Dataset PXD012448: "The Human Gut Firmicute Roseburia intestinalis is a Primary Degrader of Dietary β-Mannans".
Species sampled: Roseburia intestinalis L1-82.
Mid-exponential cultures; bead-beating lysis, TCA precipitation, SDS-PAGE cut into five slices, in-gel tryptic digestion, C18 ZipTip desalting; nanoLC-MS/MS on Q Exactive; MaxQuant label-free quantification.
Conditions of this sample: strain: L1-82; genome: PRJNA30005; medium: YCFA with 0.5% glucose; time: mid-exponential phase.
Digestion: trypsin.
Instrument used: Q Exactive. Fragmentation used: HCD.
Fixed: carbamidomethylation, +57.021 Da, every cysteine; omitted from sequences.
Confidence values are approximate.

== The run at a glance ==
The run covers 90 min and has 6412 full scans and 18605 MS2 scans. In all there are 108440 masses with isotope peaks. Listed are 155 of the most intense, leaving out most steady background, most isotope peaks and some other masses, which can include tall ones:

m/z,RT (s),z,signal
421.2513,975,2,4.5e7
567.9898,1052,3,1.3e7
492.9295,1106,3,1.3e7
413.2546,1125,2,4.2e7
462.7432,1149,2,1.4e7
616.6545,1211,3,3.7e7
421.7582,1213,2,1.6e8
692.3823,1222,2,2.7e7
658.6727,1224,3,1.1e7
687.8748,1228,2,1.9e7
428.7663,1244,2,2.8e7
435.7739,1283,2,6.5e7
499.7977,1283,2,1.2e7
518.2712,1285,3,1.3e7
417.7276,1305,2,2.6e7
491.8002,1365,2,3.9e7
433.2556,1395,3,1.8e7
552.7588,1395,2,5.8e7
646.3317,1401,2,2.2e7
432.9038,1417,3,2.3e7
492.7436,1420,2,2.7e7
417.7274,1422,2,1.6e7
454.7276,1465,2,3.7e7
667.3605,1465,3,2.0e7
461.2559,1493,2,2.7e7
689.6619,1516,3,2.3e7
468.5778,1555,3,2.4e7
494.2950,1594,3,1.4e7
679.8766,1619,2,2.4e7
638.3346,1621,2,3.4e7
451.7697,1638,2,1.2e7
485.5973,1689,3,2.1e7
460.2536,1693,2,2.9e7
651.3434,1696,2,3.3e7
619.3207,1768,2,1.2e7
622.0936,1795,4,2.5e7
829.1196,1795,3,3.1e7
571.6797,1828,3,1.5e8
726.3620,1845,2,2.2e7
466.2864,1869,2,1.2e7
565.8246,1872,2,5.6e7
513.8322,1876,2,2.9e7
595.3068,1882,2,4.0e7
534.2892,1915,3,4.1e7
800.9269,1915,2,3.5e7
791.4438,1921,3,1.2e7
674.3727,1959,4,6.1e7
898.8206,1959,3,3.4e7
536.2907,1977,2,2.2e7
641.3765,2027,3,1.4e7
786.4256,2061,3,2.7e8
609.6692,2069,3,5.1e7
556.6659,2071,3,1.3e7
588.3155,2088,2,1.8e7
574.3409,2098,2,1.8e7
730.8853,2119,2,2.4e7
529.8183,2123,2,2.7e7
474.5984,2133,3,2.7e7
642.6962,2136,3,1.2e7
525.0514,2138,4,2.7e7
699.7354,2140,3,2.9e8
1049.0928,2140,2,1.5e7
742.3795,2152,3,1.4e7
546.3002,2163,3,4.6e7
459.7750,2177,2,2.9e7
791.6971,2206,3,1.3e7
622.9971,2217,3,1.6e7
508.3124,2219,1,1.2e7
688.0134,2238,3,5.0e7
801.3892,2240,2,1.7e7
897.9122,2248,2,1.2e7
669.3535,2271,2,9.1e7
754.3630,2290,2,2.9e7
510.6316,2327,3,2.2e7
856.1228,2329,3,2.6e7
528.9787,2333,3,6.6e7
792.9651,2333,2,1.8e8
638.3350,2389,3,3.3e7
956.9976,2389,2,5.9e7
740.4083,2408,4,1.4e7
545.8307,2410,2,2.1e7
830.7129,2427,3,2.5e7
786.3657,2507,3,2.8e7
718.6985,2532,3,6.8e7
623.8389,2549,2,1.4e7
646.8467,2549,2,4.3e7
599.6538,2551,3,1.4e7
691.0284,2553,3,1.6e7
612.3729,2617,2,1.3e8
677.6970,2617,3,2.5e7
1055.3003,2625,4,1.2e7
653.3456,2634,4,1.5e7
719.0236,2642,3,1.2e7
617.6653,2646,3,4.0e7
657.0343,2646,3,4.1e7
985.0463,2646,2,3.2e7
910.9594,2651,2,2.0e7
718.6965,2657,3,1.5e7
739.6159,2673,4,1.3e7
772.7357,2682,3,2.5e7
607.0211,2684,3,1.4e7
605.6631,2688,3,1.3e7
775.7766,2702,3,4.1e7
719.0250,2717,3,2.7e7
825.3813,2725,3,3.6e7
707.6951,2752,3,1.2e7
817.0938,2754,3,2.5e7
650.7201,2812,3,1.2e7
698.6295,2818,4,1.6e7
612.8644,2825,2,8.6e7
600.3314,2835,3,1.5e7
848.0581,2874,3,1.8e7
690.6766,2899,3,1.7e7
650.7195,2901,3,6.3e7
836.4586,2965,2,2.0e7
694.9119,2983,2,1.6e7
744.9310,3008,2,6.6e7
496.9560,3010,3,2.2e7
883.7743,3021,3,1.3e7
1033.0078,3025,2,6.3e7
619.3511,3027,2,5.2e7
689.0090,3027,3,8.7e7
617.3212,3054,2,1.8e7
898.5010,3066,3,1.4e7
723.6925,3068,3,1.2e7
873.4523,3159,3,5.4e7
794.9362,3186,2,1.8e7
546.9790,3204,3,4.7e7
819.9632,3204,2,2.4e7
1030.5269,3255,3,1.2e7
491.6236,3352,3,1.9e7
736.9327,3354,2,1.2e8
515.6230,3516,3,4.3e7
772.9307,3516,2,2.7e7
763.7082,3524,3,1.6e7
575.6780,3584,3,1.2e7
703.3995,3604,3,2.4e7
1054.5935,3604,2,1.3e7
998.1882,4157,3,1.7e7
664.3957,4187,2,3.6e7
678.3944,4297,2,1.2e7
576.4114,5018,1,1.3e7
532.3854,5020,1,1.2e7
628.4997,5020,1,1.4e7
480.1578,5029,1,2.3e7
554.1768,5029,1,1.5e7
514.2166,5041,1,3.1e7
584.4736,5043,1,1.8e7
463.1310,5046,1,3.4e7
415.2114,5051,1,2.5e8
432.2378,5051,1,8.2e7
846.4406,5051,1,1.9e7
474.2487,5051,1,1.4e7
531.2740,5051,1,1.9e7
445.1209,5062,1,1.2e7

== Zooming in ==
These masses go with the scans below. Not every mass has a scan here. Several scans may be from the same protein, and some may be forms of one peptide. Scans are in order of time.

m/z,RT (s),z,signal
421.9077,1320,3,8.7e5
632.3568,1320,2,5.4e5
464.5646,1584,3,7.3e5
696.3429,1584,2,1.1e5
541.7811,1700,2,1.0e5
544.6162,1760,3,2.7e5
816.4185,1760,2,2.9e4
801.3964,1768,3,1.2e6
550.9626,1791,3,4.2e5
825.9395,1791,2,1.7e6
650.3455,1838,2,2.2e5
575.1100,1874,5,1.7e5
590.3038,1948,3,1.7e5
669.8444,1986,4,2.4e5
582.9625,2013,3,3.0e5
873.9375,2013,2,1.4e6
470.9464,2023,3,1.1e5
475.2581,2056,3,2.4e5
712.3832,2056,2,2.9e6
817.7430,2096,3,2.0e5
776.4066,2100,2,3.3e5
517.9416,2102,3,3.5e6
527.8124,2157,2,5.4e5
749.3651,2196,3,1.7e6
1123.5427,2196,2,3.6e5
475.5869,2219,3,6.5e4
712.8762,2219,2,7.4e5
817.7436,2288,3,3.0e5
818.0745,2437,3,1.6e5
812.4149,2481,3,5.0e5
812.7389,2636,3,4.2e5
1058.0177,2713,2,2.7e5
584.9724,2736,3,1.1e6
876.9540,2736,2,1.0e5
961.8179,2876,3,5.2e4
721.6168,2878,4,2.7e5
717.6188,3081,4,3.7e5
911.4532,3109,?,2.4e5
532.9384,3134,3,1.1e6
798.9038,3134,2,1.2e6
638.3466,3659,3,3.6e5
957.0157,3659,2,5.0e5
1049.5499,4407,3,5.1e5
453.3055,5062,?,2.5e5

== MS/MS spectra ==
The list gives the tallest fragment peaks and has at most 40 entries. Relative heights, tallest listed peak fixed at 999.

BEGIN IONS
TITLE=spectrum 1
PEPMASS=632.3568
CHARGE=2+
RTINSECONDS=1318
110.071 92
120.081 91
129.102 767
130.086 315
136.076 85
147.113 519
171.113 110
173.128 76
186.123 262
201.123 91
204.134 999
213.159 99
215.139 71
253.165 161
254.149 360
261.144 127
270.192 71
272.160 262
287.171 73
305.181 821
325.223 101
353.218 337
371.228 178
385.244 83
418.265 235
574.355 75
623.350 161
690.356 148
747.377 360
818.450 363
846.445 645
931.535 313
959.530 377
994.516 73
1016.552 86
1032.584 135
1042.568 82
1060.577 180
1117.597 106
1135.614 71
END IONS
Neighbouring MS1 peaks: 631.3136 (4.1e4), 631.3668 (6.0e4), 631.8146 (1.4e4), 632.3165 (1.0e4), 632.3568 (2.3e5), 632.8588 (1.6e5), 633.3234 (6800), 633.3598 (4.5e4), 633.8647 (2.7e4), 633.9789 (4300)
Peak identities:
147.113,y1
204.134,y2
305.181,y3
418.265,y4
574.355,y6
994.516,y10
270.192,b2
690.356,b6
747.377,b7
846.445,b8
959.530,b9
1060.577,b10
1117.597,b11
129.102,y1-18
130.086,y1-17
186.123,y2-18
287.171,y3-18
253.165,b2-17
1042.568,b10-18
818.450,a8
931.535,a9
1032.584,a10
623.350,parent-18^2+
213.159,int VL
215.139,int LT
254.149,int LTG-18
272.160,int LTG
371.228,int GVLT
120.081,F immonium
Proposed sequence: IRGSFEGVLTGK (almost certain, 99%)
From: Glutamate dehydrogenase (gdh, C7G5J4)

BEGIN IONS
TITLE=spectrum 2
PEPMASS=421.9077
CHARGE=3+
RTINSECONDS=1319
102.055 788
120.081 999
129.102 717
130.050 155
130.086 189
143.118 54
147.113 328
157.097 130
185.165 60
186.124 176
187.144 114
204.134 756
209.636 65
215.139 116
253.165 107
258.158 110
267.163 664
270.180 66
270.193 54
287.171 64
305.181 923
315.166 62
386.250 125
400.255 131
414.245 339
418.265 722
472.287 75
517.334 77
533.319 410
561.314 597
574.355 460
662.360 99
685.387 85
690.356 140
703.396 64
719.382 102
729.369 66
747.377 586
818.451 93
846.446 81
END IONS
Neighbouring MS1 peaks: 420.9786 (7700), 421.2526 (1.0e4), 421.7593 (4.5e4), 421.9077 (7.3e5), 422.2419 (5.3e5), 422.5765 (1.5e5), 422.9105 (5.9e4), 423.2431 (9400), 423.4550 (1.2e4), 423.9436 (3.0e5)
The same neutral mass as scan 1, at another charge and at about the same time. Shared peaks include that scan's b6, b7, b8, y1, y2, y3, y4 and y6.
Peak identities:
147.113,y1
204.134,y2
305.181,y3
418.265,y4
209.636,y4^2+
517.334,y5
574.355,y6
703.396,y7
270.193,b2
414.245,b4
561.314,b5
690.356,b6
747.377,b7
846.446,b8
129.102,y1-18
130.086,y1-17
186.124,y2-18
287.171,y3-18
400.255,y4-18
685.387,y7-18
253.165,b2-17
729.369,b7-18
386.250,a4
533.319,a5
662.360,a6
719.382,a7
818.451,a8
157.097,int GV
187.144,int LT-28
215.139,int LT
270.180,int GVL
102.055,E immonium
120.081,F immonium
Proposed sequence: IRGSFEGVLTGK (almost certain, 99%)
From: Glutamate dehydrogenase (gdh, C7G5J4)

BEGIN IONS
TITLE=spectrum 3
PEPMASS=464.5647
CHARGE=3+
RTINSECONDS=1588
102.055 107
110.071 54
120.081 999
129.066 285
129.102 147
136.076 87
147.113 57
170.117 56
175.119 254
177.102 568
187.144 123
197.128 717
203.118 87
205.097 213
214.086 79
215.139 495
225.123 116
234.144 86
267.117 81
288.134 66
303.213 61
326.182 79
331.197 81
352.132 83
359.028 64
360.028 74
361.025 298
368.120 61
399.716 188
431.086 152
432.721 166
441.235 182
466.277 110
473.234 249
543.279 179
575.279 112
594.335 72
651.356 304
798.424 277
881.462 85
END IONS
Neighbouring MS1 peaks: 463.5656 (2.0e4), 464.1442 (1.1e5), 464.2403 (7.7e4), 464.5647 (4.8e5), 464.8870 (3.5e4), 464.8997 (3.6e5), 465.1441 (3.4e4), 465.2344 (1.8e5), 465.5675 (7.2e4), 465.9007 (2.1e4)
Peak identities:
175.119,y1
303.213,y2
466.277,y3
594.335,y4
651.356,y5
326.182,y5^2+
798.424,y6
399.716,y6^2+
473.234,y7^2+
575.279,y9^2+
881.462,y7-64
441.235,y7-64^2+
543.279,y9-64^2+
225.123,b2-18
102.055,a1
215.139,a2
177.102,int GF-28
205.097,int GF
352.132,int GFM(+15.99)
120.081,F immonium
136.076,Y immonium
Proposed sequence: EIGFM(+15.99)FGQYKR (almost certain, 99%)
From: Glutamate dehydrogenase (gdh, C7G5J4)

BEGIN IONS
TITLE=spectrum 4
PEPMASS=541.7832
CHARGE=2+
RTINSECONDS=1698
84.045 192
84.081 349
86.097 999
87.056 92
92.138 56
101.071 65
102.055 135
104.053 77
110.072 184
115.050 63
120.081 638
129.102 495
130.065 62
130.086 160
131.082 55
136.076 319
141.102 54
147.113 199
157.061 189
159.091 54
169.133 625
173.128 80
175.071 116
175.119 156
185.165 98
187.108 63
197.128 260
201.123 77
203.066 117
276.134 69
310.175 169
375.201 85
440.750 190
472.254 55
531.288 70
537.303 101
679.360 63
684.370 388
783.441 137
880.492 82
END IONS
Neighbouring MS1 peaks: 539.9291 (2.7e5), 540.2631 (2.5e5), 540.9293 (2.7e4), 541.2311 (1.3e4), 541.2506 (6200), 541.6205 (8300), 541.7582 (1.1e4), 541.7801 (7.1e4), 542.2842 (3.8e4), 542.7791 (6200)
Peak identities:
147.113,y1
310.175,y2
537.303,y5
684.370,y6
783.441,y7
880.492,y8
440.750,y8^2+
203.066,b2
129.102,y1-18
130.086,y1-17
175.071,a2
276.134,int FGA
375.201,int VFGA
472.254,int PVFGA
84.081,K-17 immonium
120.081,F immonium
136.076,Y immonium
Proposed sequence: SDPVFGAVYK (almost certain, 99%)
From: Nicotinate phosphoribosyltransferase (pncB, C7GF02)

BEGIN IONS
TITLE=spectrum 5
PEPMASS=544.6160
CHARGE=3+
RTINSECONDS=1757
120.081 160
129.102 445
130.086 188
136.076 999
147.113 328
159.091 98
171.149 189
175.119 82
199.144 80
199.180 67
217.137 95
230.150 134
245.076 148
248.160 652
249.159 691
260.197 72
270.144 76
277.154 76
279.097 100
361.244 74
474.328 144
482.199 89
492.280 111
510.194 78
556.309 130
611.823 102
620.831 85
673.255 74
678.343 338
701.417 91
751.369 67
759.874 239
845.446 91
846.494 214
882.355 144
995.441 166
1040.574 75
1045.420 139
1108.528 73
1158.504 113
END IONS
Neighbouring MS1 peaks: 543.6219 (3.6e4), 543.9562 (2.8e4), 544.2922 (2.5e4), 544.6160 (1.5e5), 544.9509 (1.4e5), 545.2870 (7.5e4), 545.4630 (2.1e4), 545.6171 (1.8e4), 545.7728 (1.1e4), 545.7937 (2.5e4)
Peak identities:
147.113,y1
248.160,y2
361.244,y3
474.328,y4
846.494,y8
492.280,y9^2+
1040.574,y10
556.309,y11^2+
620.831,y12^2+
678.343,y13^2+
759.874,y14^2+
277.154,b2
1158.504,b11
129.102,y1-18
130.086,y1-17
230.150,y2-18
611.823,y12-18^2+
249.159,a2
245.076,int DE
279.097,int YD
136.076,Y immonium
Proposed sequence: IYDEAGHSVADLITK (almost certain, 99%)
From: Nicotinate phosphoribosyltransferase (pncB, C7GF02)

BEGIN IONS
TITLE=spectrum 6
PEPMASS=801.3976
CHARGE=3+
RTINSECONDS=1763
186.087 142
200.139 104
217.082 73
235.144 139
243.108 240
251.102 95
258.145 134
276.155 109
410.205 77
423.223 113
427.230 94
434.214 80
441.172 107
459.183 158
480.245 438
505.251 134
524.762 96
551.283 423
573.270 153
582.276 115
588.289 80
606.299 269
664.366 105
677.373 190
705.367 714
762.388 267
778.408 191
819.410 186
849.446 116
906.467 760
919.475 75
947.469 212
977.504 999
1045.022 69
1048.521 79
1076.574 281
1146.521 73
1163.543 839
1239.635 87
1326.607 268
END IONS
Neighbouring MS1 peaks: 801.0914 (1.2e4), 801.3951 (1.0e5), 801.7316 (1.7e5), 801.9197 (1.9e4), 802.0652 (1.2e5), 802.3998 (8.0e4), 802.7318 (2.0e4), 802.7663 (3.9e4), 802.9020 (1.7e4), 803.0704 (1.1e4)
Peak identities:
276.155,y2
423.223,y3
480.245,y4
551.283,y5
664.366,y6
778.408,y7
849.446,y8
906.467,y9
977.504,y10
1076.574,y11
1239.635,y12
434.214,b3
505.251,b4
606.299,b5
705.367,b6
762.388,b7
819.410,b8
410.205,b8^2+
947.469,b9
1048.521,b10
524.762,b10^2+
1163.543,b11
582.276,b11^2+
1326.607,b12
258.145,y2-18
588.289,b5-18
1146.521,b11-17
573.270,b11-18^2+
677.373,a6
919.475,a9
186.087,int NA
217.082,int TD
243.108,int GGQ
Proposed sequence: RYNATVGGQTDYVAGANIAGFEK (almost certain, 99%)
From: Glutamate dehydrogenase (gdh, C7G5J4)

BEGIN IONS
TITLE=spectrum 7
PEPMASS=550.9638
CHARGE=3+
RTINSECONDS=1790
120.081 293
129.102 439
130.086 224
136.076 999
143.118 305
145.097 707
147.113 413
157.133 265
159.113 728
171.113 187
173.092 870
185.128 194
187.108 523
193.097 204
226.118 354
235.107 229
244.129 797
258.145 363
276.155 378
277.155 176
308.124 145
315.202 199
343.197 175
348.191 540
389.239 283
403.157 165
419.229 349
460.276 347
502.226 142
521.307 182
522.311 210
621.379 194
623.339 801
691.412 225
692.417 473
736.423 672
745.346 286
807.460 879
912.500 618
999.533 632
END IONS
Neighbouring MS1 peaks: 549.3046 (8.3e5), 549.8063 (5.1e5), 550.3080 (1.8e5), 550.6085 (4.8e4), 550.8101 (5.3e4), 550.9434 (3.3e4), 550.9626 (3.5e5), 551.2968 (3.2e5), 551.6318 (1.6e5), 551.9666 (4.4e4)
Peak identities:
147.113,y1
276.155,y2
389.239,y3
460.276,y4
623.339,y5
736.423,y6
807.460,y7
173.092,b2
244.129,b3
343.197,b4
745.346,b9
129.102,y1-18
130.086,y1-17
258.145,y2-18
226.118,b3-18
145.097,a2
315.202,a4
143.118,int AV-28
157.133,int AI-28
159.113,int VS-28
171.113,int AV
185.128,int AI
187.108,int VS
235.107,int YA
277.155,int IY
348.191,int AIY
419.229,int AIYA
136.076,Y immonium
Proposed sequence: TAAVSGSGNVAIYAIEK (almost certain, 99%)
From: Glutamate dehydrogenase (gdh, C7G5J4)

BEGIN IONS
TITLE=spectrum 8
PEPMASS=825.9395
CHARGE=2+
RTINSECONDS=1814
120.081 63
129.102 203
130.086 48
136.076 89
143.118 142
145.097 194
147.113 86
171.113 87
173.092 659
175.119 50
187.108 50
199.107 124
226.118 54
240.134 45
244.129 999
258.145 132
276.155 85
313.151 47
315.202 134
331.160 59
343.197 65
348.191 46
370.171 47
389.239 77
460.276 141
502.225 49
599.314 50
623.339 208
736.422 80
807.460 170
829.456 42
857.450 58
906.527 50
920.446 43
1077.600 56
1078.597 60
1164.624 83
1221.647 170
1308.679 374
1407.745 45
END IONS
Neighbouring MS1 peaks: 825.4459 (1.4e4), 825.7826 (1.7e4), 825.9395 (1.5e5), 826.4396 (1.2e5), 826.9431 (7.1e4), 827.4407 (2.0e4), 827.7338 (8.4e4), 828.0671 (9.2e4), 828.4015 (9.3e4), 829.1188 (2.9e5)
The same neutral mass as scan 7, at another charge and at about the same time. Recurring here: that scan's b4, y1, y2, y3, y4, y5, y6 and y7.
Peak identities:
147.113,y1
276.155,y2
389.239,y3
460.276,y4
623.339,y5
736.422,y6
807.460,y7
906.527,y8
1077.600,y10
1164.624,y11
1221.647,y12
1308.679,y13
1407.745,y14
173.092,b2
244.129,b3
343.197,b4
129.102,y1-18
130.086,y1-17
258.145,y2-18
226.118,b3-18
145.097,a2
315.202,a4
143.118,int AV-28
171.113,int AV
187.108,int VS
331.160,int VSGS
348.191,int AIY
136.076,Y immonium
1078.597,y10 isotope
Proposed sequence: TAAVSGSGNVAIYAIEK (almost certain, 99%)
From: Glutamate dehydrogenase (gdh, C7G5J4)

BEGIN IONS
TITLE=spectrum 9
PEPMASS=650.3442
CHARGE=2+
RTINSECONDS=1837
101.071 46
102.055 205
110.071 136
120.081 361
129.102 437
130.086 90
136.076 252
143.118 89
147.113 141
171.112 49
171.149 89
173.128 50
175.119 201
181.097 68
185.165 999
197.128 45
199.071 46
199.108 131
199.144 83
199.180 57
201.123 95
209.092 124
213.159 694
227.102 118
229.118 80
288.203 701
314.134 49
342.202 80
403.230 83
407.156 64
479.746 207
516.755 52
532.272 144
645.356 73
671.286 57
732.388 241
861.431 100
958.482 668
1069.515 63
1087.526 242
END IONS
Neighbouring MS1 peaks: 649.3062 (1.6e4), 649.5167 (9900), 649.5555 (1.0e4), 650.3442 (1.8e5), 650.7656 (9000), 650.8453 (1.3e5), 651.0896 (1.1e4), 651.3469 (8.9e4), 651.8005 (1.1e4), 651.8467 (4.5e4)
Peak identities:
175.119,y1
288.203,y2
403.230,y3
532.272,y4
645.356,y5
732.388,y6
861.431,y7
958.482,y8
479.746,y8^2+
1087.526,y9
213.159,b2
342.202,b3
1069.515,y9-18
185.165,a2
173.128,int SL-28
199.108,int EP-28
201.123,int SL
209.092,int EP-18
227.102,int EP
229.118,int VE
314.134,int PES
671.286,int PESLED
102.055,E immonium
Proposed sequence: IVEPESLEDIR (almost certain, 99%)
From: Nicotinate phosphoribosyltransferase (pncB, C7GF02)

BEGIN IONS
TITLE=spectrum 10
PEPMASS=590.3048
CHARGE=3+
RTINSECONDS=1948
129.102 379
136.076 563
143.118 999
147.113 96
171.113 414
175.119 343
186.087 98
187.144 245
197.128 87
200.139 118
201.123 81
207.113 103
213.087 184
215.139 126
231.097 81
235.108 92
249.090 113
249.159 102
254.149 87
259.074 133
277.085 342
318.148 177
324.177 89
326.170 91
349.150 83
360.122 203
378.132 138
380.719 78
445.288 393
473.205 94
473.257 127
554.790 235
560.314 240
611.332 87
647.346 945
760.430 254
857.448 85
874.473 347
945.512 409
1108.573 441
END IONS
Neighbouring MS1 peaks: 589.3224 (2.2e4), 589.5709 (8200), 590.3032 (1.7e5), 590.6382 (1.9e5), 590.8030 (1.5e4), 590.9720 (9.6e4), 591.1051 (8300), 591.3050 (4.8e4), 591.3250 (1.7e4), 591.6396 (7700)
Peak identities:
175.119,y1
445.288,y4
560.314,y5
647.346,y6
324.177,y6^2+
760.430,y7
380.719,y7^2+
874.473,y8
945.512,y9
473.257,y9^2+
1108.573,y10
554.790,y10^2+
611.332,y11^2+
171.113,b2
318.148,b3
857.448,y8-17
254.149,b3-64
143.118,a2
186.087,int AN
187.144,int TI-28
197.128,int TI-18
200.139,int AK
201.123,int IS
207.113,int YA-28
213.087,int ET-18
215.139,int TI
231.097,int ET
235.108,int YA
249.090,int M(+15.99)E-28
259.074,int M(+15.99)E-18
277.085,int M(+15.99)E
349.150,int YAN
360.122,int M(+15.99)ET-18
378.132,int M(+15.99)ET
136.076,Y immonium
Proposed sequence: GIM(+15.99)ETIYANISDAAKR (almost certain, 99%)
From: Glutamate dehydrogenase (gdh, C7G5J4)

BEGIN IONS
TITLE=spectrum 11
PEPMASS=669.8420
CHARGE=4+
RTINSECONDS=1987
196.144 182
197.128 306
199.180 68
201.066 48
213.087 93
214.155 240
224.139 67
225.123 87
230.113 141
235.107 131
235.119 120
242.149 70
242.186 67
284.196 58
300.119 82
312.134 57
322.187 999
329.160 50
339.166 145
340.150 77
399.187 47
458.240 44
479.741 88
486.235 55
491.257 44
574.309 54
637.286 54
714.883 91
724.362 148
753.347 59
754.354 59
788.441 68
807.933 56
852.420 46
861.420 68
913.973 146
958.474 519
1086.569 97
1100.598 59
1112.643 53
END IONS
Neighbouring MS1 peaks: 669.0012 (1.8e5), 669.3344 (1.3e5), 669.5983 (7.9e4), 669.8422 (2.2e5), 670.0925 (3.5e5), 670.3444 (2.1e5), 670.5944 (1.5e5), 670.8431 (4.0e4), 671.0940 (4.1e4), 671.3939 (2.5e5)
Peak identities: nothing assigned
Proposed sequence: no reliable match

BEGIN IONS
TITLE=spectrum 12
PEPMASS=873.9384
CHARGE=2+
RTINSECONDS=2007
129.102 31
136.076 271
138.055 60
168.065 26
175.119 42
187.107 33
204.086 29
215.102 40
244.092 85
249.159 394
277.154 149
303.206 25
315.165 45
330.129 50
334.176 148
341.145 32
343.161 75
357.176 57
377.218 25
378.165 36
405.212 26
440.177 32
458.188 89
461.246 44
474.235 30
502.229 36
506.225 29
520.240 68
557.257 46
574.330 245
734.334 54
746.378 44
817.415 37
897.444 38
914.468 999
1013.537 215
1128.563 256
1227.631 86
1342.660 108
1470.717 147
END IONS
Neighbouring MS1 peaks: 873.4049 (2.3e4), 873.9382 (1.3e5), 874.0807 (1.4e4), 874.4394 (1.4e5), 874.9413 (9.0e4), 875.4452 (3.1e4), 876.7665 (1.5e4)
Peak identities:
175.119,y1
461.246,y5
574.330,y6
746.378,y8
817.415,y9
914.468,y10
1013.537,y11
1128.563,y12
1227.631,y13
1342.660,y14
1470.717,y16
277.154,b2
334.176,b3
405.212,b4
520.240,b5
734.334,b7
897.444,y10-17
502.229,b5-18
249.159,a2
377.218,a4
187.107,int DV-28
215.102,int DV
244.092,int GAD
330.129,int DVD
341.145,int PAGD
343.161,int GADV
357.176,int IGAD
136.076,Y immonium
Proposed sequence: YIGADVDVPAGDIGTGAR (almost certain, 99%)
From: Glutamate dehydrogenase (gdh, C7G5J4)

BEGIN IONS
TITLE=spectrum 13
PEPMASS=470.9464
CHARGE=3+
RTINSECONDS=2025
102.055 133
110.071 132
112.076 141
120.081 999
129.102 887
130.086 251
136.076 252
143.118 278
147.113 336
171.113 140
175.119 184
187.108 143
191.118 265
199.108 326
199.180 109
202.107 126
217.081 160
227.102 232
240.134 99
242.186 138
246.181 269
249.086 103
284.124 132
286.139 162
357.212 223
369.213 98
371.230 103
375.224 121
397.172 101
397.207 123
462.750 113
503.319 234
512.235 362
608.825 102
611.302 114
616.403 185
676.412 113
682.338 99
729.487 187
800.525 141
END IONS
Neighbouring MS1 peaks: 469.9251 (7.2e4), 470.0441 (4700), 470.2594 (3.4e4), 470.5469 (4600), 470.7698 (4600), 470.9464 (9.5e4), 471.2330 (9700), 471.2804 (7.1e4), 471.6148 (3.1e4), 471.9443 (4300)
Peak identities:
147.113,y1
246.181,y2
375.224,y3
503.319,y4
616.403,y5
729.487,y6
800.525,y7
227.102,b2
284.124,b3
397.207,b4
512.235,b5
611.302,b6
682.338,b7
129.102,y1-18
130.086,y1-17
357.212,y3-18
199.108,a2
369.213,a4
286.139,int GID
371.230,int LKE
102.055,E immonium
Proposed sequence: PEGIDVALLKEVK (almost certain, 99%)
From: Glutamate dehydrogenase (gdh, C7G5J4)

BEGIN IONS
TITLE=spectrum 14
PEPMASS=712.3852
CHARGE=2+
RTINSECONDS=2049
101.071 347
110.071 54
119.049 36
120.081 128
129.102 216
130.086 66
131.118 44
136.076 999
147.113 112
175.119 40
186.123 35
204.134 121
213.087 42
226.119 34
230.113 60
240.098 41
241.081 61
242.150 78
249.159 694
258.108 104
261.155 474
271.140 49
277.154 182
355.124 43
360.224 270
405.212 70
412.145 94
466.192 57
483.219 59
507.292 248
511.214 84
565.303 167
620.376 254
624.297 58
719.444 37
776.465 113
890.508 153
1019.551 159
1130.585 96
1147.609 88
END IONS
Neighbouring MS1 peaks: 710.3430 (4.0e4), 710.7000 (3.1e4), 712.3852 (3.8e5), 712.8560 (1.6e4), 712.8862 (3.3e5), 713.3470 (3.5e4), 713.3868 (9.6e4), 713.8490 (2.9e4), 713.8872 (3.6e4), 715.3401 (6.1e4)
Peak identities:
147.113,y1
204.134,y2
261.155,y3
360.224,y4
507.292,y5
620.376,y6
719.444,y7
776.465,y8
890.508,y9
1019.551,y10
1147.609,y11
277.154,b2
405.212,b3
129.102,y1-18
130.086,y1-17
186.123,y2-18
1130.585,y11-17
565.303,y11-18^2+
249.159,a2
230.113,int QE-28
240.098,int QE-18
242.150,int LQ
258.108,int QE
271.140,int NGV
101.071,Q immonium
120.081,F immonium
136.076,Y immonium
Proposed sequence: YLQENGVLFVGGK (almost certain, 99%)
From: Glutamate dehydrogenase (gdh, C7G5J4)

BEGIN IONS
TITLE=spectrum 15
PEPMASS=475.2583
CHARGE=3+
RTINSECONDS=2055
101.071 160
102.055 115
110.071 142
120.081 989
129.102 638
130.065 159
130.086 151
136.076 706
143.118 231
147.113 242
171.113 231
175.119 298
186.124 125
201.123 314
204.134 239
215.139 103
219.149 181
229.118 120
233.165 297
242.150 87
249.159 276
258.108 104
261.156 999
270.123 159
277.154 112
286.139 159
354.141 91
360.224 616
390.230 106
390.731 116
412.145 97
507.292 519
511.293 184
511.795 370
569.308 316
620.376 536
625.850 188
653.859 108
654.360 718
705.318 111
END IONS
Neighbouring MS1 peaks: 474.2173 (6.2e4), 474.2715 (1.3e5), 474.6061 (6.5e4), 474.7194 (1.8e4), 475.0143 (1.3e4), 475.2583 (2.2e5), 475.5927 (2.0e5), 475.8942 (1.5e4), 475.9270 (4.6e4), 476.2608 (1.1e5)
The same neutral mass as scan 14, in a different charge state and at about the same time. The peaks in common include that scan's b2, y1, y2, y3, y4, y5 and y6.
Peak identities:
147.113,y1
204.134,y2
261.156,y3
360.224,y4
507.292,y5
620.376,y6
277.154,b2
705.318,b6
129.102,y1-18
130.086,y1-17
186.124,y2-18
249.159,a2
242.150,int LQ
258.108,int QE
101.071,Q immonium
102.055,E immonium
120.081,F immonium
136.076,Y immonium
Proposed sequence: YLQENGVLFVGGK (almost certain, 99%)
From: Glutamate dehydrogenase (gdh, C7G5J4)

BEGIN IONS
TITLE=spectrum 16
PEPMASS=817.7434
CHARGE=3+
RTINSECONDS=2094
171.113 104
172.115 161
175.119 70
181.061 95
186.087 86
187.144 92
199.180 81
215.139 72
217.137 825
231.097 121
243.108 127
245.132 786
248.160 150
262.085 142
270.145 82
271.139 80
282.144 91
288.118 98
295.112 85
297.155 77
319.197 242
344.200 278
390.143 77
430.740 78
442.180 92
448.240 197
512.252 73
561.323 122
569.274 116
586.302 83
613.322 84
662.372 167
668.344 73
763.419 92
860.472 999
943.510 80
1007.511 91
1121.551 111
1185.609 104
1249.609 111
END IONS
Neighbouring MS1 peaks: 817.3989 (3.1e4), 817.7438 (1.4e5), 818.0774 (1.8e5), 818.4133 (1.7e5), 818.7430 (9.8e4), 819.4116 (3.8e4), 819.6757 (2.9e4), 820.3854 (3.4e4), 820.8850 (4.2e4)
Peak identities:
248.160,y2
319.197,y3
448.240,y4
561.323,y5
662.372,y6
763.419,y7
860.472,y8
430.740,y8^2+
1007.511,y9
1121.551,y10
1249.609,y12
245.132,b2
344.200,b3
586.302,b6
943.510,y9-64
1185.609,y12-64
512.252,b5-17
569.274,b6-17
668.344,b7-17
217.137,a2
171.113,int VA
186.087,int AN
187.144,int TL-28
215.139,int TL
231.097,int TE
243.108,int ANG
262.085,int NM(+15.99)
271.139,int NGV
288.118,int TEG
390.143,int GANM(+15.99)
613.322,int PTTLEA
Proposed sequence: MLVANGVTSVTEGANM(+15.99)PTTLEATK (almost certain, 99%)
From: Glutamate dehydrogenase (gdh, C7G5J4)

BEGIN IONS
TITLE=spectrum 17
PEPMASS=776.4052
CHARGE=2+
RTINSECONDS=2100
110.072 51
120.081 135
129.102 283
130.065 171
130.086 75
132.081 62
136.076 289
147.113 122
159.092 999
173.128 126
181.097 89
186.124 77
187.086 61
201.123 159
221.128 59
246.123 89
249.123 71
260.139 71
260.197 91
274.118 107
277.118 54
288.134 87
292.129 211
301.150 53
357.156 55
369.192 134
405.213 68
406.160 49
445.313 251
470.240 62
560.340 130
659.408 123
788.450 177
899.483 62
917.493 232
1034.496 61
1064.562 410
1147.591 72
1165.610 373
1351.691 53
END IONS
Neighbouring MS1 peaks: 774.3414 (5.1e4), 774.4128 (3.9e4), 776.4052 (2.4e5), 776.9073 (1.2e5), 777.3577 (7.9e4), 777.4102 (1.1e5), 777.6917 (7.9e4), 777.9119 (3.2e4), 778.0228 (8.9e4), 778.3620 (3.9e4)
Peak identities:
147.113,y1
260.197,y2
445.313,y4
560.340,y5
659.408,y6
788.450,y7
917.493,y8
1064.562,y9
1165.610,y10
1351.691,y11
201.123,b2
129.102,y1-18
130.086,y1-17
899.483,y8-18
1147.591,y10-18
369.192,b3-18
470.240,b4-18
173.128,a2
186.124,int GK
221.128,int TF-28
246.123,int SW-28
249.123,int TF
260.139,int WT-28
274.118,int SW
277.118,int FE
288.134,int WT
301.150,int DGK
406.160,int FEE
120.081,F immonium
159.092,W immonium
Proposed sequence: LSWTFEEVDGKLK (almost certain, 99%)
From: Glutamate dehydrogenase (gdh, C7G5J4)

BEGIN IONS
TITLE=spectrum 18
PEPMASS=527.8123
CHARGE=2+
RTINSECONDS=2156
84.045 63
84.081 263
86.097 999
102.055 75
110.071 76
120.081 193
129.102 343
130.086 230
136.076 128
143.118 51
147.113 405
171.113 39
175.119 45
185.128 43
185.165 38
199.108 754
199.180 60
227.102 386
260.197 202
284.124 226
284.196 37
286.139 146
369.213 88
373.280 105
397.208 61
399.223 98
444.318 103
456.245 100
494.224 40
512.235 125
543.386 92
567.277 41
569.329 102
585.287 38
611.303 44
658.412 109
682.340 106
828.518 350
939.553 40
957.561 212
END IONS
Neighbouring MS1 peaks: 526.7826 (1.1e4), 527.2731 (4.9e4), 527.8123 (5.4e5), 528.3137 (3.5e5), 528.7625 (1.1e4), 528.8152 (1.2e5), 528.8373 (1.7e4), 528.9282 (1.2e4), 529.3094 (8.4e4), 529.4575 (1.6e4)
Against scan 13, this peptide measures about 356.21 Da lighter. Shared peaks include that scan's b2, b3, b4, b5, b6, b7 and y1. Shifted by that mass: that scan's y5 to 260.197 (y2 here), y6 to 373.280 (y3 here), y7 to 444.318 (y4 here).
Peak identities:
147.113,y1
260.197,y2
373.280,y3
444.318,y4
543.386,y5
658.412,y6
828.518,y8
957.561,y9
227.102,b2
284.124,b3
397.208,b4
512.235,b5
611.303,b6
682.340,b7
129.102,y1-18
130.086,y1-17
939.553,y9-18
494.224,b5-18
199.108,a2
369.213,a4
143.118,int GI-28
171.113,int GI
185.128,int AL
284.196,int VAL
286.139,int GID
399.223,int IDVA
84.045,E-18 immonium
84.081,K-17 immonium
86.097,L/I immonium
102.055,E immonium
Proposed sequence: PEGIDVALLK (almost certain, 99%)
From: Glutamate dehydrogenase (gdh, C7G5J4)

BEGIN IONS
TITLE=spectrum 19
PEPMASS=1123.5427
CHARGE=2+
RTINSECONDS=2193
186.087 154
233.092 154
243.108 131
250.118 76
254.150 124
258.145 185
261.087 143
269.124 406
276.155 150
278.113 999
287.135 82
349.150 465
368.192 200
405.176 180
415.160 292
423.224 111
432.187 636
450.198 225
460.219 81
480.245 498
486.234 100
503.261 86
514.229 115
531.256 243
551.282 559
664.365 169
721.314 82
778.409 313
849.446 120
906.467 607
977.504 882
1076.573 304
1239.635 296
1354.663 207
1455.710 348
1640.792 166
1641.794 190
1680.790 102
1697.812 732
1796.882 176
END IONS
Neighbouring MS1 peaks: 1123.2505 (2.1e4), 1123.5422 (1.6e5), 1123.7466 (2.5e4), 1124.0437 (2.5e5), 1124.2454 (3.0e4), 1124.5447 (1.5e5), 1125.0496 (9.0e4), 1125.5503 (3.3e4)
Compared with scan 6, this peptide measures about 156.10 Da lighter. Shared peaks include that scan's y5, y6, y7, y8, y9, y10, y11 and y12. Moved by the same mass: scan 6's b3 to 278.113 (b2 here), b4 to 349.150 (b3 here), b5 to 450.198 (b4 here).
Peak identities:
276.155,y2
423.224,y3
480.245,y4
551.282,y5
664.365,y6
778.409,y7
849.446,y8
906.467,y9
977.504,y10
1076.573,y11
1239.635,y12
1354.663,y13
1455.710,y14
1640.792,y16
1697.812,y17
1796.882,y18
278.113,b2
349.150,b3
450.198,b4
258.145,y2-18
1680.790,y17-17
261.087,b2-17
432.187,b4-18
531.256,b5-18
250.118,a2
186.087,int NA
243.108,int GGQ
269.124,int NAT-18
287.135,int NAT
405.176,int AGFE
1641.794,y16 isotope
Proposed sequence: YNATVGGQTDYVAGANIAGFEK (almost certain, 99%)
From: Glutamate dehydrogenase (gdh, C7G5J4)

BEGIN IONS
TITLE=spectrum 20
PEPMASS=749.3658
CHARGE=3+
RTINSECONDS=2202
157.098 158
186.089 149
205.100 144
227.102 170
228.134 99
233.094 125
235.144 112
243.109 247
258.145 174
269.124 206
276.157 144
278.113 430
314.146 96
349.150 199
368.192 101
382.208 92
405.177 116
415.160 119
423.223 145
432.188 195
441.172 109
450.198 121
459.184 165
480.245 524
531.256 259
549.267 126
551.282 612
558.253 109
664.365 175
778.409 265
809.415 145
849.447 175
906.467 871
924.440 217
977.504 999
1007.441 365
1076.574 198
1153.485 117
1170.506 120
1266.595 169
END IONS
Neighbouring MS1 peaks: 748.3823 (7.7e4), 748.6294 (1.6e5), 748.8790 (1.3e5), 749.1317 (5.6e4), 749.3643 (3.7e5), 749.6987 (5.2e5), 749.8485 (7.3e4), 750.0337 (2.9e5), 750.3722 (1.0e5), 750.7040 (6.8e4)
The same neutral mass as scan 19, in a different charge state and at about the same time. Shared peaks include that scan's y4, y5, y6, y7, y8, y9, y10 and y11.
Peak identities:
276.157,y2
423.223,y3
480.245,y4
551.282,y5
664.365,y6
778.409,y7
849.447,y8
906.467,y9
977.504,y10
1076.574,y11
278.113,b2
349.150,b3
450.198,b4
549.267,b5
1007.441,b10
1170.506,b11
258.145,y2-18
432.188,b4-18
531.256,b5-18
1153.485,b11-17
157.098,int VG
186.089,int NA
228.134,int NI
243.109,int GGQ
314.146,int AGAN
405.177,int AGFE
Proposed sequence: YNATVGGQTDYVAGANIAGFEK (almost certain, 99%)
From: Glutamate dehydrogenase (gdh, C7G5J4)

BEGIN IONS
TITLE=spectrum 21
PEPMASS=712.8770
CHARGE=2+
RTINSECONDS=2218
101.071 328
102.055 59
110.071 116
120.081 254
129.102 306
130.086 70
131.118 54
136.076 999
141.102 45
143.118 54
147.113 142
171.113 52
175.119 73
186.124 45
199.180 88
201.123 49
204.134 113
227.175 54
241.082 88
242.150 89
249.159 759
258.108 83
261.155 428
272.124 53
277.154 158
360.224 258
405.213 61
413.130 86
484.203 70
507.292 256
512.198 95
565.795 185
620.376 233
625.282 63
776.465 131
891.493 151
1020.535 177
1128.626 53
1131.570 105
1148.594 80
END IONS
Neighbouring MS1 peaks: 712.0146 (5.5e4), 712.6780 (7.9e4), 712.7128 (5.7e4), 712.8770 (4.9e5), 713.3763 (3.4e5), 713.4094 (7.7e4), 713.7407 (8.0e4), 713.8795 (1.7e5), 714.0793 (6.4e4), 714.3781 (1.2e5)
Relative to scan 14, this peptide measures about 0.98 Da heavier. Recurring here: scan 14's b3, y1, y2, y3, y4, y5, y6 and y8. Moved by the same mass: that scan's y9 to 891.493, y10 to 1020.535, y11 to 1148.594.
Peak identities:
147.113,y1
204.134,y2
261.155,y3
360.224,y4
507.292,y5
620.376,y6
776.465,y8
891.493,y9
1020.535,y10
1148.594,y11
277.154,b2
405.213,b3
129.102,y1-18
130.086,y1-17
186.124,y2-18
1131.570,y11-17
565.795,y11-18^2+
249.159,a2
242.150,int LQ
258.108,int QE
272.124,int N(+0.98)GV
101.071,Q immonium
102.055,E immonium
120.081,F immonium
136.076,Y immonium
Proposed sequence: YLQEN(+0.98)GVLFVGGK (almost certain, 99%)
From: Glutamate dehydrogenase (gdh, C7G5J4)

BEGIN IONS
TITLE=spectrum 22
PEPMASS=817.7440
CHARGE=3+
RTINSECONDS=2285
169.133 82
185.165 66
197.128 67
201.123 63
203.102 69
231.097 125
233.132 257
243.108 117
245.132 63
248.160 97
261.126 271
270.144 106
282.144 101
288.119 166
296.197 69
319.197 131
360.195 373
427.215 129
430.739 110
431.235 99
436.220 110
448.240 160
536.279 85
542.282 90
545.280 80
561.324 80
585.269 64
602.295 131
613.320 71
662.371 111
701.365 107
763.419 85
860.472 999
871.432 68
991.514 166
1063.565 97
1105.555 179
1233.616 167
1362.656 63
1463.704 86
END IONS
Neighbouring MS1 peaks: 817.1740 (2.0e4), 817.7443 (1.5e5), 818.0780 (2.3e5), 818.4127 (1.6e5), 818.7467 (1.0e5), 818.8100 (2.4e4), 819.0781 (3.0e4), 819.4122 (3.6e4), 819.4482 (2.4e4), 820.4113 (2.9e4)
Same precursor as scan 16, but 3 min later. A modification may sit on another residue here, which would move the fragments between the two sites. Shared peaks include that scan's y2, y3, y4, y5, y6, y7, y8 and y8^2+.
Peak identities:
248.160,y2
319.197,y3
448.240,y4
561.324,y5
662.371,y6
763.419,y7
860.472,y8
430.739,y8^2+
991.514,y9
1105.555,y10
1233.616,y12
1362.656,y13
1463.704,y14
261.126,b2
360.195,b3
431.235,b4
545.280,b5
602.295,b6
701.365,b7
197.128,b2-64
296.197,b3-64
585.269,b6-17
871.432,b9-18
233.132,a2
201.123,int VT
203.102,int TT
231.097,int TE
243.108,int ANG
288.119,int TEG
542.282,int PTTLE
613.320,int PTTLEA
Proposed sequence: M(+15.99)LVANGVTSVTEGANMPTTLEATK (almost certain, 99%)
From: Glutamate dehydrogenase (gdh, C7G5J4)

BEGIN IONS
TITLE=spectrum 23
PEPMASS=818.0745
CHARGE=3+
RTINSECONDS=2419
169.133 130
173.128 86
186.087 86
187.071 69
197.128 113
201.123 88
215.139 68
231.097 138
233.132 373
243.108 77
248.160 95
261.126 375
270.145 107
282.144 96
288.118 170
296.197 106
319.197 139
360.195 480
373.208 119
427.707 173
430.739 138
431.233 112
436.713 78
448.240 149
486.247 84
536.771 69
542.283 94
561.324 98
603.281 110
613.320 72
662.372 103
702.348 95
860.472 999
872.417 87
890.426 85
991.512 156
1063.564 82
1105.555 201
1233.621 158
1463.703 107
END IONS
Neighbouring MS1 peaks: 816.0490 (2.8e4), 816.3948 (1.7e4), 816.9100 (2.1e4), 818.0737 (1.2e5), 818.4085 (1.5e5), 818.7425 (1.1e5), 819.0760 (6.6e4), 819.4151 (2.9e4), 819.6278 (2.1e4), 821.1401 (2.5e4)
Relative to scan 22, the neutral mass is about 0.99 Da heavier. Recurring here: scan 22's y5, y6, y8, y8^2+, y9, y10, y12 and y14. Moved by the same mass: scan 22's b6 to 603.281, b7 to 702.348.
Peak identities:
248.160,y2
319.197,y3
448.240,y4
561.324,y5
662.372,y6
860.472,y8
430.739,y8^2+
991.512,y9
1105.555,y10
1233.621,y12
1463.703,y14
261.126,b2
360.195,b3
431.233,b4
603.281,b6
702.348,b7
890.426,b9
373.208,y7-18^2+
197.128,b2-64
296.197,b3-64
872.417,b9-18
233.132,a2
173.128,int VT-28
186.087,int AN
187.071,int AN(+0.98)
201.123,int VT
215.139,int TL
231.097,int TE
243.108,int GAN
288.118,int TEG
542.283,int PTTLE
613.320,int PTTLEA
Proposed sequence: M(+15.99)LVAN(+0.98)GVTSVTEGANMPTTLEATK (highly likely, 95%)
From: Glutamate dehydrogenase (gdh, C7G5J4)

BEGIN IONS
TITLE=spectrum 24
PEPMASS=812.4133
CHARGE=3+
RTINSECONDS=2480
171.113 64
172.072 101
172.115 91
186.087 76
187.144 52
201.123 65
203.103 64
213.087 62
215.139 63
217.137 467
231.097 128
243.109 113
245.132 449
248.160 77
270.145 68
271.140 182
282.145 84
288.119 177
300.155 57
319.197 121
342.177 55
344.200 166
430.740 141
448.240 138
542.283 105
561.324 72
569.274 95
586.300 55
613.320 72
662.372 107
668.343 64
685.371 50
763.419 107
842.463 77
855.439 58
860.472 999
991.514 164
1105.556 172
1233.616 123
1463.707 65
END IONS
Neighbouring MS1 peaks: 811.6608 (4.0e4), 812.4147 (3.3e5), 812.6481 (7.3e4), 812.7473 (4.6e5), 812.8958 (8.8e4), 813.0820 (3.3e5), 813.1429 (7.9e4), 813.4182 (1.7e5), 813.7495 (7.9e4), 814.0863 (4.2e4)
Compared with scan 16, the neutral mass is about 15.99 Da lighter. Shared peaks include scan 16's y2, y3, y4, y5, y6, y7, y8 and y8^2+. Shifted by that mass: scan 16's y9 to 991.514, y10 to 1105.556, y12 to 1233.616.
Peak identities:
248.160,y2
319.197,y3
448.240,y4
561.324,y5
662.372,y6
763.419,y7
860.472,y8
430.740,y8^2+
991.514,y9
1105.556,y10
1233.616,y12
1463.707,y14
245.132,b2
344.200,b3
586.300,b6
685.371,b7
842.463,y8-18
569.274,b6-17
668.343,b7-17
855.439,b9-18
217.137,a2
171.113,int VA
172.072,int NG
186.087,int AN
187.144,int TL-28
201.123,int VT
203.103,int TT
213.087,int TE-18
215.139,int TL
231.097,int TE
243.109,int ANG
271.140,int NGV
282.145,int PTT-18
288.119,int TEG
300.155,int PTT
342.177,int VANG
542.283,int PTTLE
613.320,int PTTLEA
Proposed sequence: MLVANGVTSVTEGANMPTTLEATK (almost certain, 99%)
From: Glutamate dehydrogenase (gdh, C7G5J4)

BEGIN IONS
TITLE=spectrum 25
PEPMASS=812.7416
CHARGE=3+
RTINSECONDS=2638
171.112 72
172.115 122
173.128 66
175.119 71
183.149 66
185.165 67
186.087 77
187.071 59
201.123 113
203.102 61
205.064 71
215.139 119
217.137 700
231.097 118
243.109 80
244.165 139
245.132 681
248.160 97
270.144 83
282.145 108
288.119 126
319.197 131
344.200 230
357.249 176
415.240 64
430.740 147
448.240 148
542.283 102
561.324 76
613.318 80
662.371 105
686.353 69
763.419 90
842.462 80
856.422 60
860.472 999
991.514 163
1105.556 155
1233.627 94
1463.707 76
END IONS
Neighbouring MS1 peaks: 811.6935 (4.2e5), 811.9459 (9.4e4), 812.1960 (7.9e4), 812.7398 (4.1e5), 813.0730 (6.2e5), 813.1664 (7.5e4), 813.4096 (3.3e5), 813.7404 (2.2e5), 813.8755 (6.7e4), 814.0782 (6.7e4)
Relative to scan 24, this peptide measures about 0.98 Da heavier. Shared peaks include scan 24's y5, y6, y7, y8, y8^2+, y9, y10 and y14. Moved by the same mass: that scan's b7 to 686.353.
Peak identities:
248.160,y2
319.197,y3
448.240,y4
561.324,y5
662.371,y6
763.419,y7
860.472,y8
430.740,y8^2+
991.514,y9
1105.556,y10
1463.707,y14
245.132,b2
344.200,b3
415.240,b4
686.353,b7
842.462,y8-18
856.422,b9-18
217.137,a2
171.112,int VA
173.128,int VT-28
186.087,int AN
187.071,int AN(+0.98)
201.123,int VT
203.102,int TT
215.139,int TL
231.097,int TE
243.109,int GAN
288.119,int TEG
542.283,int PTTLE
613.318,int PTTLEA
Proposed sequence: MLVAN(+0.98)GVTSVTEGANMPTTLEATK (highly likely, 95%)
From: Glutamate dehydrogenase (gdh, C7G5J4)

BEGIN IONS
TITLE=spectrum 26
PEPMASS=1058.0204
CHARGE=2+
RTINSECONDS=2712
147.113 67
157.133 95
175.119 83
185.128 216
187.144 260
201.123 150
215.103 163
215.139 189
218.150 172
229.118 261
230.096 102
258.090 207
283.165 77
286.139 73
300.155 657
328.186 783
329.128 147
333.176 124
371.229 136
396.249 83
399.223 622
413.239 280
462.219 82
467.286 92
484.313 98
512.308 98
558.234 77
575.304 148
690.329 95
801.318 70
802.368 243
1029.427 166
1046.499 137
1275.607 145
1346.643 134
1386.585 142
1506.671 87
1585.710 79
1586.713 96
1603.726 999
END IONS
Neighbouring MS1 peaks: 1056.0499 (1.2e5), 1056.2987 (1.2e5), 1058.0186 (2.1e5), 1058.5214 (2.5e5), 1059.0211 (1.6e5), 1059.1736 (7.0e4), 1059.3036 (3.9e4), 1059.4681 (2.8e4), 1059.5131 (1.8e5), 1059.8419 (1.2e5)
Peak identities:
147.113,y1
218.150,y2
333.176,y3
462.219,y4
575.304,y5
690.329,y6
1046.499,y9
1275.607,y11
1346.643,y12
1506.671,y13
1603.726,y14
802.368,y14^2+
215.103,b2
328.186,b3
399.223,b4
512.308,b5
201.123,y2-17
1585.710,y14-18
371.229,a4
484.313,a5
157.133,int LA-28
185.128,int LA
229.118,int DL
230.096,int PC-28
258.090,int PC
300.155,int DLA
329.128,int PCA
413.239,int DLAL
558.234,int PCATQ
1586.713,y14-18 isotope
Proposed sequence: VDLALPCATQNELDLEDAK (almost certain, 99%)
From: Glutamate dehydrogenase (gdh, C7G5J4)

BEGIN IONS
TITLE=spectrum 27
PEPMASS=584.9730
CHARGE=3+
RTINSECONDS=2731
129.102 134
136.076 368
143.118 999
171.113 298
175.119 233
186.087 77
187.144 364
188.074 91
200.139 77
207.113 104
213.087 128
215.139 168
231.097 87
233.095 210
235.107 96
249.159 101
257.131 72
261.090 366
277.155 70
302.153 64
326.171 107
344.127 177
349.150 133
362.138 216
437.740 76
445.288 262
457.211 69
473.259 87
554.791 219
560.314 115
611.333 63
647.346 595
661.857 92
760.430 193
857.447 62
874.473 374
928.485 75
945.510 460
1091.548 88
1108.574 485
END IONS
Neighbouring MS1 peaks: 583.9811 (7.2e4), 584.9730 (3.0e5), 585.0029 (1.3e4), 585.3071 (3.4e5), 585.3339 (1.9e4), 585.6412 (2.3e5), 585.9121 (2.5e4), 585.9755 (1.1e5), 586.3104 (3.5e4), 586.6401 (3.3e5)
Relative to scan 10, this peptide measures about 16.00 Da lighter. Recurring here: scan 10's y6, y7, y8, y9, y9^2+, y10, y10^2+ and y11^2+. Moved by the same mass: that scan's b3 to 302.153.
Peak identities:
175.119,y1
445.288,y4
560.314,y5
647.346,y6
760.430,y7
874.473,y8
437.740,y8^2+
945.510,y9
473.259,y9^2+
1108.574,y10
554.791,y10^2+
611.333,y11^2+
661.857,y12^2+
171.113,b2
302.153,b3
857.447,y8-17
928.485,y9-17
1091.548,y10-17
143.118,a2
186.087,int AN
187.144,int TI-28
200.139,int AK
207.113,int YA-28
213.087,int ET-18
215.139,int TI
231.097,int ET
233.095,int ME-28
235.107,int YA
249.159,int IY-28
261.090,int ME
277.155,int IY
344.127,int MET-18
349.150,int YAN
362.138,int MET
136.076,Y immonium
Proposed sequence: GIMETIYANISDAAKR (almost certain, 99%)
From: Glutamate dehydrogenase (gdh, C7G5J4)

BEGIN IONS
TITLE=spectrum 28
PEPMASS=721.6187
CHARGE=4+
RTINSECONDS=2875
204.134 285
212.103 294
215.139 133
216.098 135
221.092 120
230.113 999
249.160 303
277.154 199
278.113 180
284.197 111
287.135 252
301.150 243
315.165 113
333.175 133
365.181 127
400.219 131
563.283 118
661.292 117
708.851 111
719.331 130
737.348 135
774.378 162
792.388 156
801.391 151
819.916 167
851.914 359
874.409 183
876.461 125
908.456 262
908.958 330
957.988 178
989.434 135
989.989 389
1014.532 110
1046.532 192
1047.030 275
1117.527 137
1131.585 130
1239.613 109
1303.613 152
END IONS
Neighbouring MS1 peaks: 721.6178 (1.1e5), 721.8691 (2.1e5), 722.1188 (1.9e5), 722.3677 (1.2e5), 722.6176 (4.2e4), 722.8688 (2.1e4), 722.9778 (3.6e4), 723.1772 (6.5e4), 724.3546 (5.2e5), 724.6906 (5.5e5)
Peak identities:
204.134,y2
333.175,y3
737.348,y7
874.409,y8
989.434,y9
1117.527,y10
1303.613,y11
708.851,y12^2+
801.391,y14^2+
851.914,y15^2+
908.456,y16^2+
989.989,y17^2+
1046.532,y18^2+
1131.585,y20^2+
230.113,b2
301.150,b3
792.388,b8
315.165,y3-18
719.331,y7-18
1239.613,y11-64
819.916,y15-64^2+
876.461,y16-64^2+
957.988,y17-64^2+
1014.532,y18-64^2+
212.103,b2-18
661.292,b7-18
774.378,b8-18
215.139,int LT
216.098,int TN
221.092,int GY
249.160,int LY-28
277.154,int LY
278.113,int GYG
284.197,int GLL
287.135,int TNA
400.219,int LTNA
908.958,y16^2+ isotope
1047.030,y18^2+ isotope
Proposed sequence: TQATGYGLLYLTNALWKDHGM(+15.99)SLEGK (almost certain, 99%)
From: Glutamate dehydrogenase (gdh, C7G5J4)

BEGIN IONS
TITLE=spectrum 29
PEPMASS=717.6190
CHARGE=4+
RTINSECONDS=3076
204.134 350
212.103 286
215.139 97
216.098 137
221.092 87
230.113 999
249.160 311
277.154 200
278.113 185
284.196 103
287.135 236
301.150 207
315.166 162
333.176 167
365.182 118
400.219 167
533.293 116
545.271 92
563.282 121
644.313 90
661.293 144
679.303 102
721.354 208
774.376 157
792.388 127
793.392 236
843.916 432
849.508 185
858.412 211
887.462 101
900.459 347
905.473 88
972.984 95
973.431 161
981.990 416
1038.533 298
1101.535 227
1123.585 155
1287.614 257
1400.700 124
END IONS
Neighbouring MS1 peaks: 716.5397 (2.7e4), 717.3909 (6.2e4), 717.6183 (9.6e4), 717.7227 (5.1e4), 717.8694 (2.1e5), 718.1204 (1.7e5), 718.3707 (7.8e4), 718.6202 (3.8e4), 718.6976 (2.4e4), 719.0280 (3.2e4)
Against scan 28, the neutral mass is about 16.00 Da lighter. Shared peaks include scan 28's b2, b3, b8, y2 and y3. Moved by the same mass: scan 28's y7 to 721.354, y8 to 858.412, y9 to 973.431, y10 to 1101.535, y11 to 1287.614.
Peak identities:
204.134,y2
333.176,y3
533.293,y5
721.354,y7
858.412,y8
973.431,y9
1101.535,y10
1287.614,y11
644.313,y11^2+
1400.700,y12
793.392,y14^2+
843.916,y15^2+
900.459,y16^2+
981.990,y17^2+
1038.533,y18^2+
1123.585,y20^2+
230.113,b2
301.150,b3
679.303,b7
792.388,b8
905.473,b9
315.166,y3-18
972.984,y17-18^2+
212.103,b2-18
661.293,b7-18
774.376,b8-18
887.462,b9-18
215.139,int LT
216.098,int TN
221.092,int GY
249.160,int LY-28
277.154,int LY
278.113,int GYG
284.196,int GLL
287.135,int TNA
400.219,int LTNA
Proposed sequence: TQATGYGLLYLTNALWKDHGMSLEGK (almost certain, 99%)
From: Glutamate dehydrogenase (gdh, C7G5J4)

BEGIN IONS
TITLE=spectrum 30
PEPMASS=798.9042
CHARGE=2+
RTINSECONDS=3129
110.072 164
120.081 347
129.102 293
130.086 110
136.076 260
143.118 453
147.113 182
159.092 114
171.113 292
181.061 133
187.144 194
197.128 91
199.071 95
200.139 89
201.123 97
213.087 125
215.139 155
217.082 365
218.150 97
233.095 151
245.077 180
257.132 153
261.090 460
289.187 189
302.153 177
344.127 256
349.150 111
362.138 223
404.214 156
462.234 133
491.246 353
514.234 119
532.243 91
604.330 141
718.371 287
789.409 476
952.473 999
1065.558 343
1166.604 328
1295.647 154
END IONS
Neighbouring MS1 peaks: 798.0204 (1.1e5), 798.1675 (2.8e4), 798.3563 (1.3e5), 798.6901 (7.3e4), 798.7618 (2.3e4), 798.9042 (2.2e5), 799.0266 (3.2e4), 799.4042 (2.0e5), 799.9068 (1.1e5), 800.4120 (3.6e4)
Relative to scan 27, this peptide measures about 156.10 Da lighter. Recurring here: scan 27's b2 and b3. Moved by the same mass: scan 27's y4 to 289.187 (y3 here), y5 to 404.214 (y4 here), y6 to 491.246 (y5 here), y7 to 604.330 (y6 here), y8 to 718.371 (y7 here).
Peak identities:
147.113,y1
218.150,y2
289.187,y3
404.214,y4
491.246,y5
604.330,y6
718.371,y7
789.409,y8
952.473,y9
1065.558,y10
1166.604,y11
1295.647,y12
171.113,b2
302.153,b3
532.243,b5
129.102,y1-18
130.086,y1-17
200.139,y2-18
201.123,y2-17
514.234,b5-18
143.118,a2
187.144,int TI-28
197.128,int TI-18
215.139,int TI
233.095,int ME-28
261.090,int ME
344.127,int MET-18
349.150,int YAN
362.138,int MET
462.234,int IYAN
136.076,Y immonium
Proposed sequence: GIMETIYANISDAAK (almost certain, 99%)
From: Glutamate dehydrogenase (gdh, C7G5J4)

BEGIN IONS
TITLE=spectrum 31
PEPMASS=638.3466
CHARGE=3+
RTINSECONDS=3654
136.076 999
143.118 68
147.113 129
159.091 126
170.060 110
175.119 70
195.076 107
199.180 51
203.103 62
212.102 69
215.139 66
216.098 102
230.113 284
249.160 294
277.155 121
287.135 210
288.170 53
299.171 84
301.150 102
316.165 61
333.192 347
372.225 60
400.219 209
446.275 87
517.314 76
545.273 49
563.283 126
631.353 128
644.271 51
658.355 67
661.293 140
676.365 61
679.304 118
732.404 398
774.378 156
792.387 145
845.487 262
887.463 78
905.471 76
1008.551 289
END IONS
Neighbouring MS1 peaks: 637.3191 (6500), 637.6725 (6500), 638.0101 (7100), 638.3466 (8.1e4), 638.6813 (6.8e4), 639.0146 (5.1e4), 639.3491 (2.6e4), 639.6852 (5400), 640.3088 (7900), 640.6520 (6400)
Compared with scan 29, this peptide measures about 954.43 Da lighter. Shared peaks include scan 29's b2, b3, b7, b8 and b9. Moved by the same mass: that scan's y11 to 333.192 (y2 here), y12 to 446.275 (y3 here).
Peak identities:
147.113,y1
333.192,y2
446.275,y3
517.314,y4
631.353,y5
732.404,y6
845.487,y7
1008.551,y8
230.113,b2
301.150,b3
679.304,b7
792.387,b8
905.471,b9
316.165,y2-17
212.102,b2-18
661.293,b7-18
774.378,b8-18
887.463,b9-18
215.139,int LT
216.098,int TN
249.160,int LY-28
277.155,int LY
287.135,int TNA
299.171,int NAL
400.219,int LTNA
136.076,Y immonium
159.091,W immonium
Proposed sequence: TQATGYGLLYLTNALWK (almost certain, 99%)
From: Glutamate dehydrogenase (gdh, C7G5J4)

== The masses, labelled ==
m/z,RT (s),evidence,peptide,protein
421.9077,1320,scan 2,IRGSFEGVLTGK,gdh
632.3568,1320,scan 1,IRGSFEGVLTGK,gdh
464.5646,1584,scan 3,EIGFM(+15.99)FGQYKR,gdh
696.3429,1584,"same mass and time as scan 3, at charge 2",EIGFM(+15.99)FGQYKR,gdh
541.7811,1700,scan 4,SDPVFGAVYK,pncB
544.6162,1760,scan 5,IYDEAGHSVADLITK,pncB
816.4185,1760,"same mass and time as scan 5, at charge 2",IYDEAGHSVADLITK,pncB
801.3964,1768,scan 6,RYNATVGGQTDYVAGANIAGFEK,gdh
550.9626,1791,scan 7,TAAVSGSGNVAIYAIEK,gdh
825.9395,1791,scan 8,TAAVSGSGNVAIYAIEK,gdh
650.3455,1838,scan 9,IVEPESLEDIR,pncB
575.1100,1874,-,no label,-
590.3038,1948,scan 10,GIM(+15.99)ETIYANISDAAKR,gdh
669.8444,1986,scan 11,no label,-
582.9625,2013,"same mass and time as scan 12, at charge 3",YIGADVDVPAGDIGTGAR,gdh
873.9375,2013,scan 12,YIGADVDVPAGDIGTGAR,gdh
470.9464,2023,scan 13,PEGIDVALLKEVK,gdh
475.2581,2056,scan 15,YLQENGVLFVGGK,gdh
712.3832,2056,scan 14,YLQENGVLFVGGK,gdh
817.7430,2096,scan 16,MLVANGVTSVTEGANM(+15.99)PTTLEATK,gdh
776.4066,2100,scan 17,LSWTFEEVDGKLK,gdh
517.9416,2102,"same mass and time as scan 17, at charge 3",LSWTFEEVDGKLK,gdh
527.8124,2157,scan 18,PEGIDVALLK,gdh
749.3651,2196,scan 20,YNATVGGQTDYVAGANIAGFEK,gdh
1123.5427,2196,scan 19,YNATVGGQTDYVAGANIAGFEK,gdh
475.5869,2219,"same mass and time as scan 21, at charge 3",YLQEN(+0.98)GVLFVGGK,gdh
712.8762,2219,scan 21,YLQEN(+0.98)GVLFVGGK,gdh
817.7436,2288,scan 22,M(+15.99)LVANGVTSVTEGANMPTTLEATK,gdh
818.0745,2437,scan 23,M(+15.99)LVAN(+0.98)GVTSVTEGANMPTTLEATK,gdh
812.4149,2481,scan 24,MLVANGVTSVTEGANMPTTLEATK,gdh
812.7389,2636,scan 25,MLVAN(+0.98)GVTSVTEGANMPTTLEATK,gdh
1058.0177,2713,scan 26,VDLALPCATQNELDLEDAK,gdh
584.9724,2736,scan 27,GIMETIYANISDAAKR,gdh
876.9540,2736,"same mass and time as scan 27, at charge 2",GIMETIYANISDAAKR,gdh
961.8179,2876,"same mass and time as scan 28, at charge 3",TQATGYGLLYLTNALWKDHGM(+15.99)SLEGK,gdh
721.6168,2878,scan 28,TQATGYGLLYLTNALWKDHGM(+15.99)SLEGK,gdh
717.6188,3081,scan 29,TQATGYGLLYLTNALWKDHGMSLEGK,gdh
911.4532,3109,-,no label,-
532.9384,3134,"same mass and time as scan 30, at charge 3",GIMETIYANISDAAK,gdh
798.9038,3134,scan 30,GIMETIYANISDAAK,gdh
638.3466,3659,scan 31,TQATGYGLLYLTNALWK,gdh
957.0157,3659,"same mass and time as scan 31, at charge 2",TQATGYGLLYLTNALWK,gdh
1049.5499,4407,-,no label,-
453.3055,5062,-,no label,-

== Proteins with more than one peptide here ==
- Scans 1, 2, 3, 6, 7, 8, 10, 12, 13, 14, 15, 16, 17, 18, 19, 20, 21, 22, 23, 24, 25, 26, 27, 28, 29, 30 and 31: 16 peptides of Glutamate dehydrogenase (gdh, C7G5J4). These scans cover residues 155-195, 206-248, 269-281, 315-370 and 391-441 of its 452 residues.
- Scans 4, 5 and 9: 3 peptides of Nicotinate phosphoribosyltransferase (pncB, C7GF02). These scans cover residues 326-335, 369-383 and 427-437 of its 483 residues.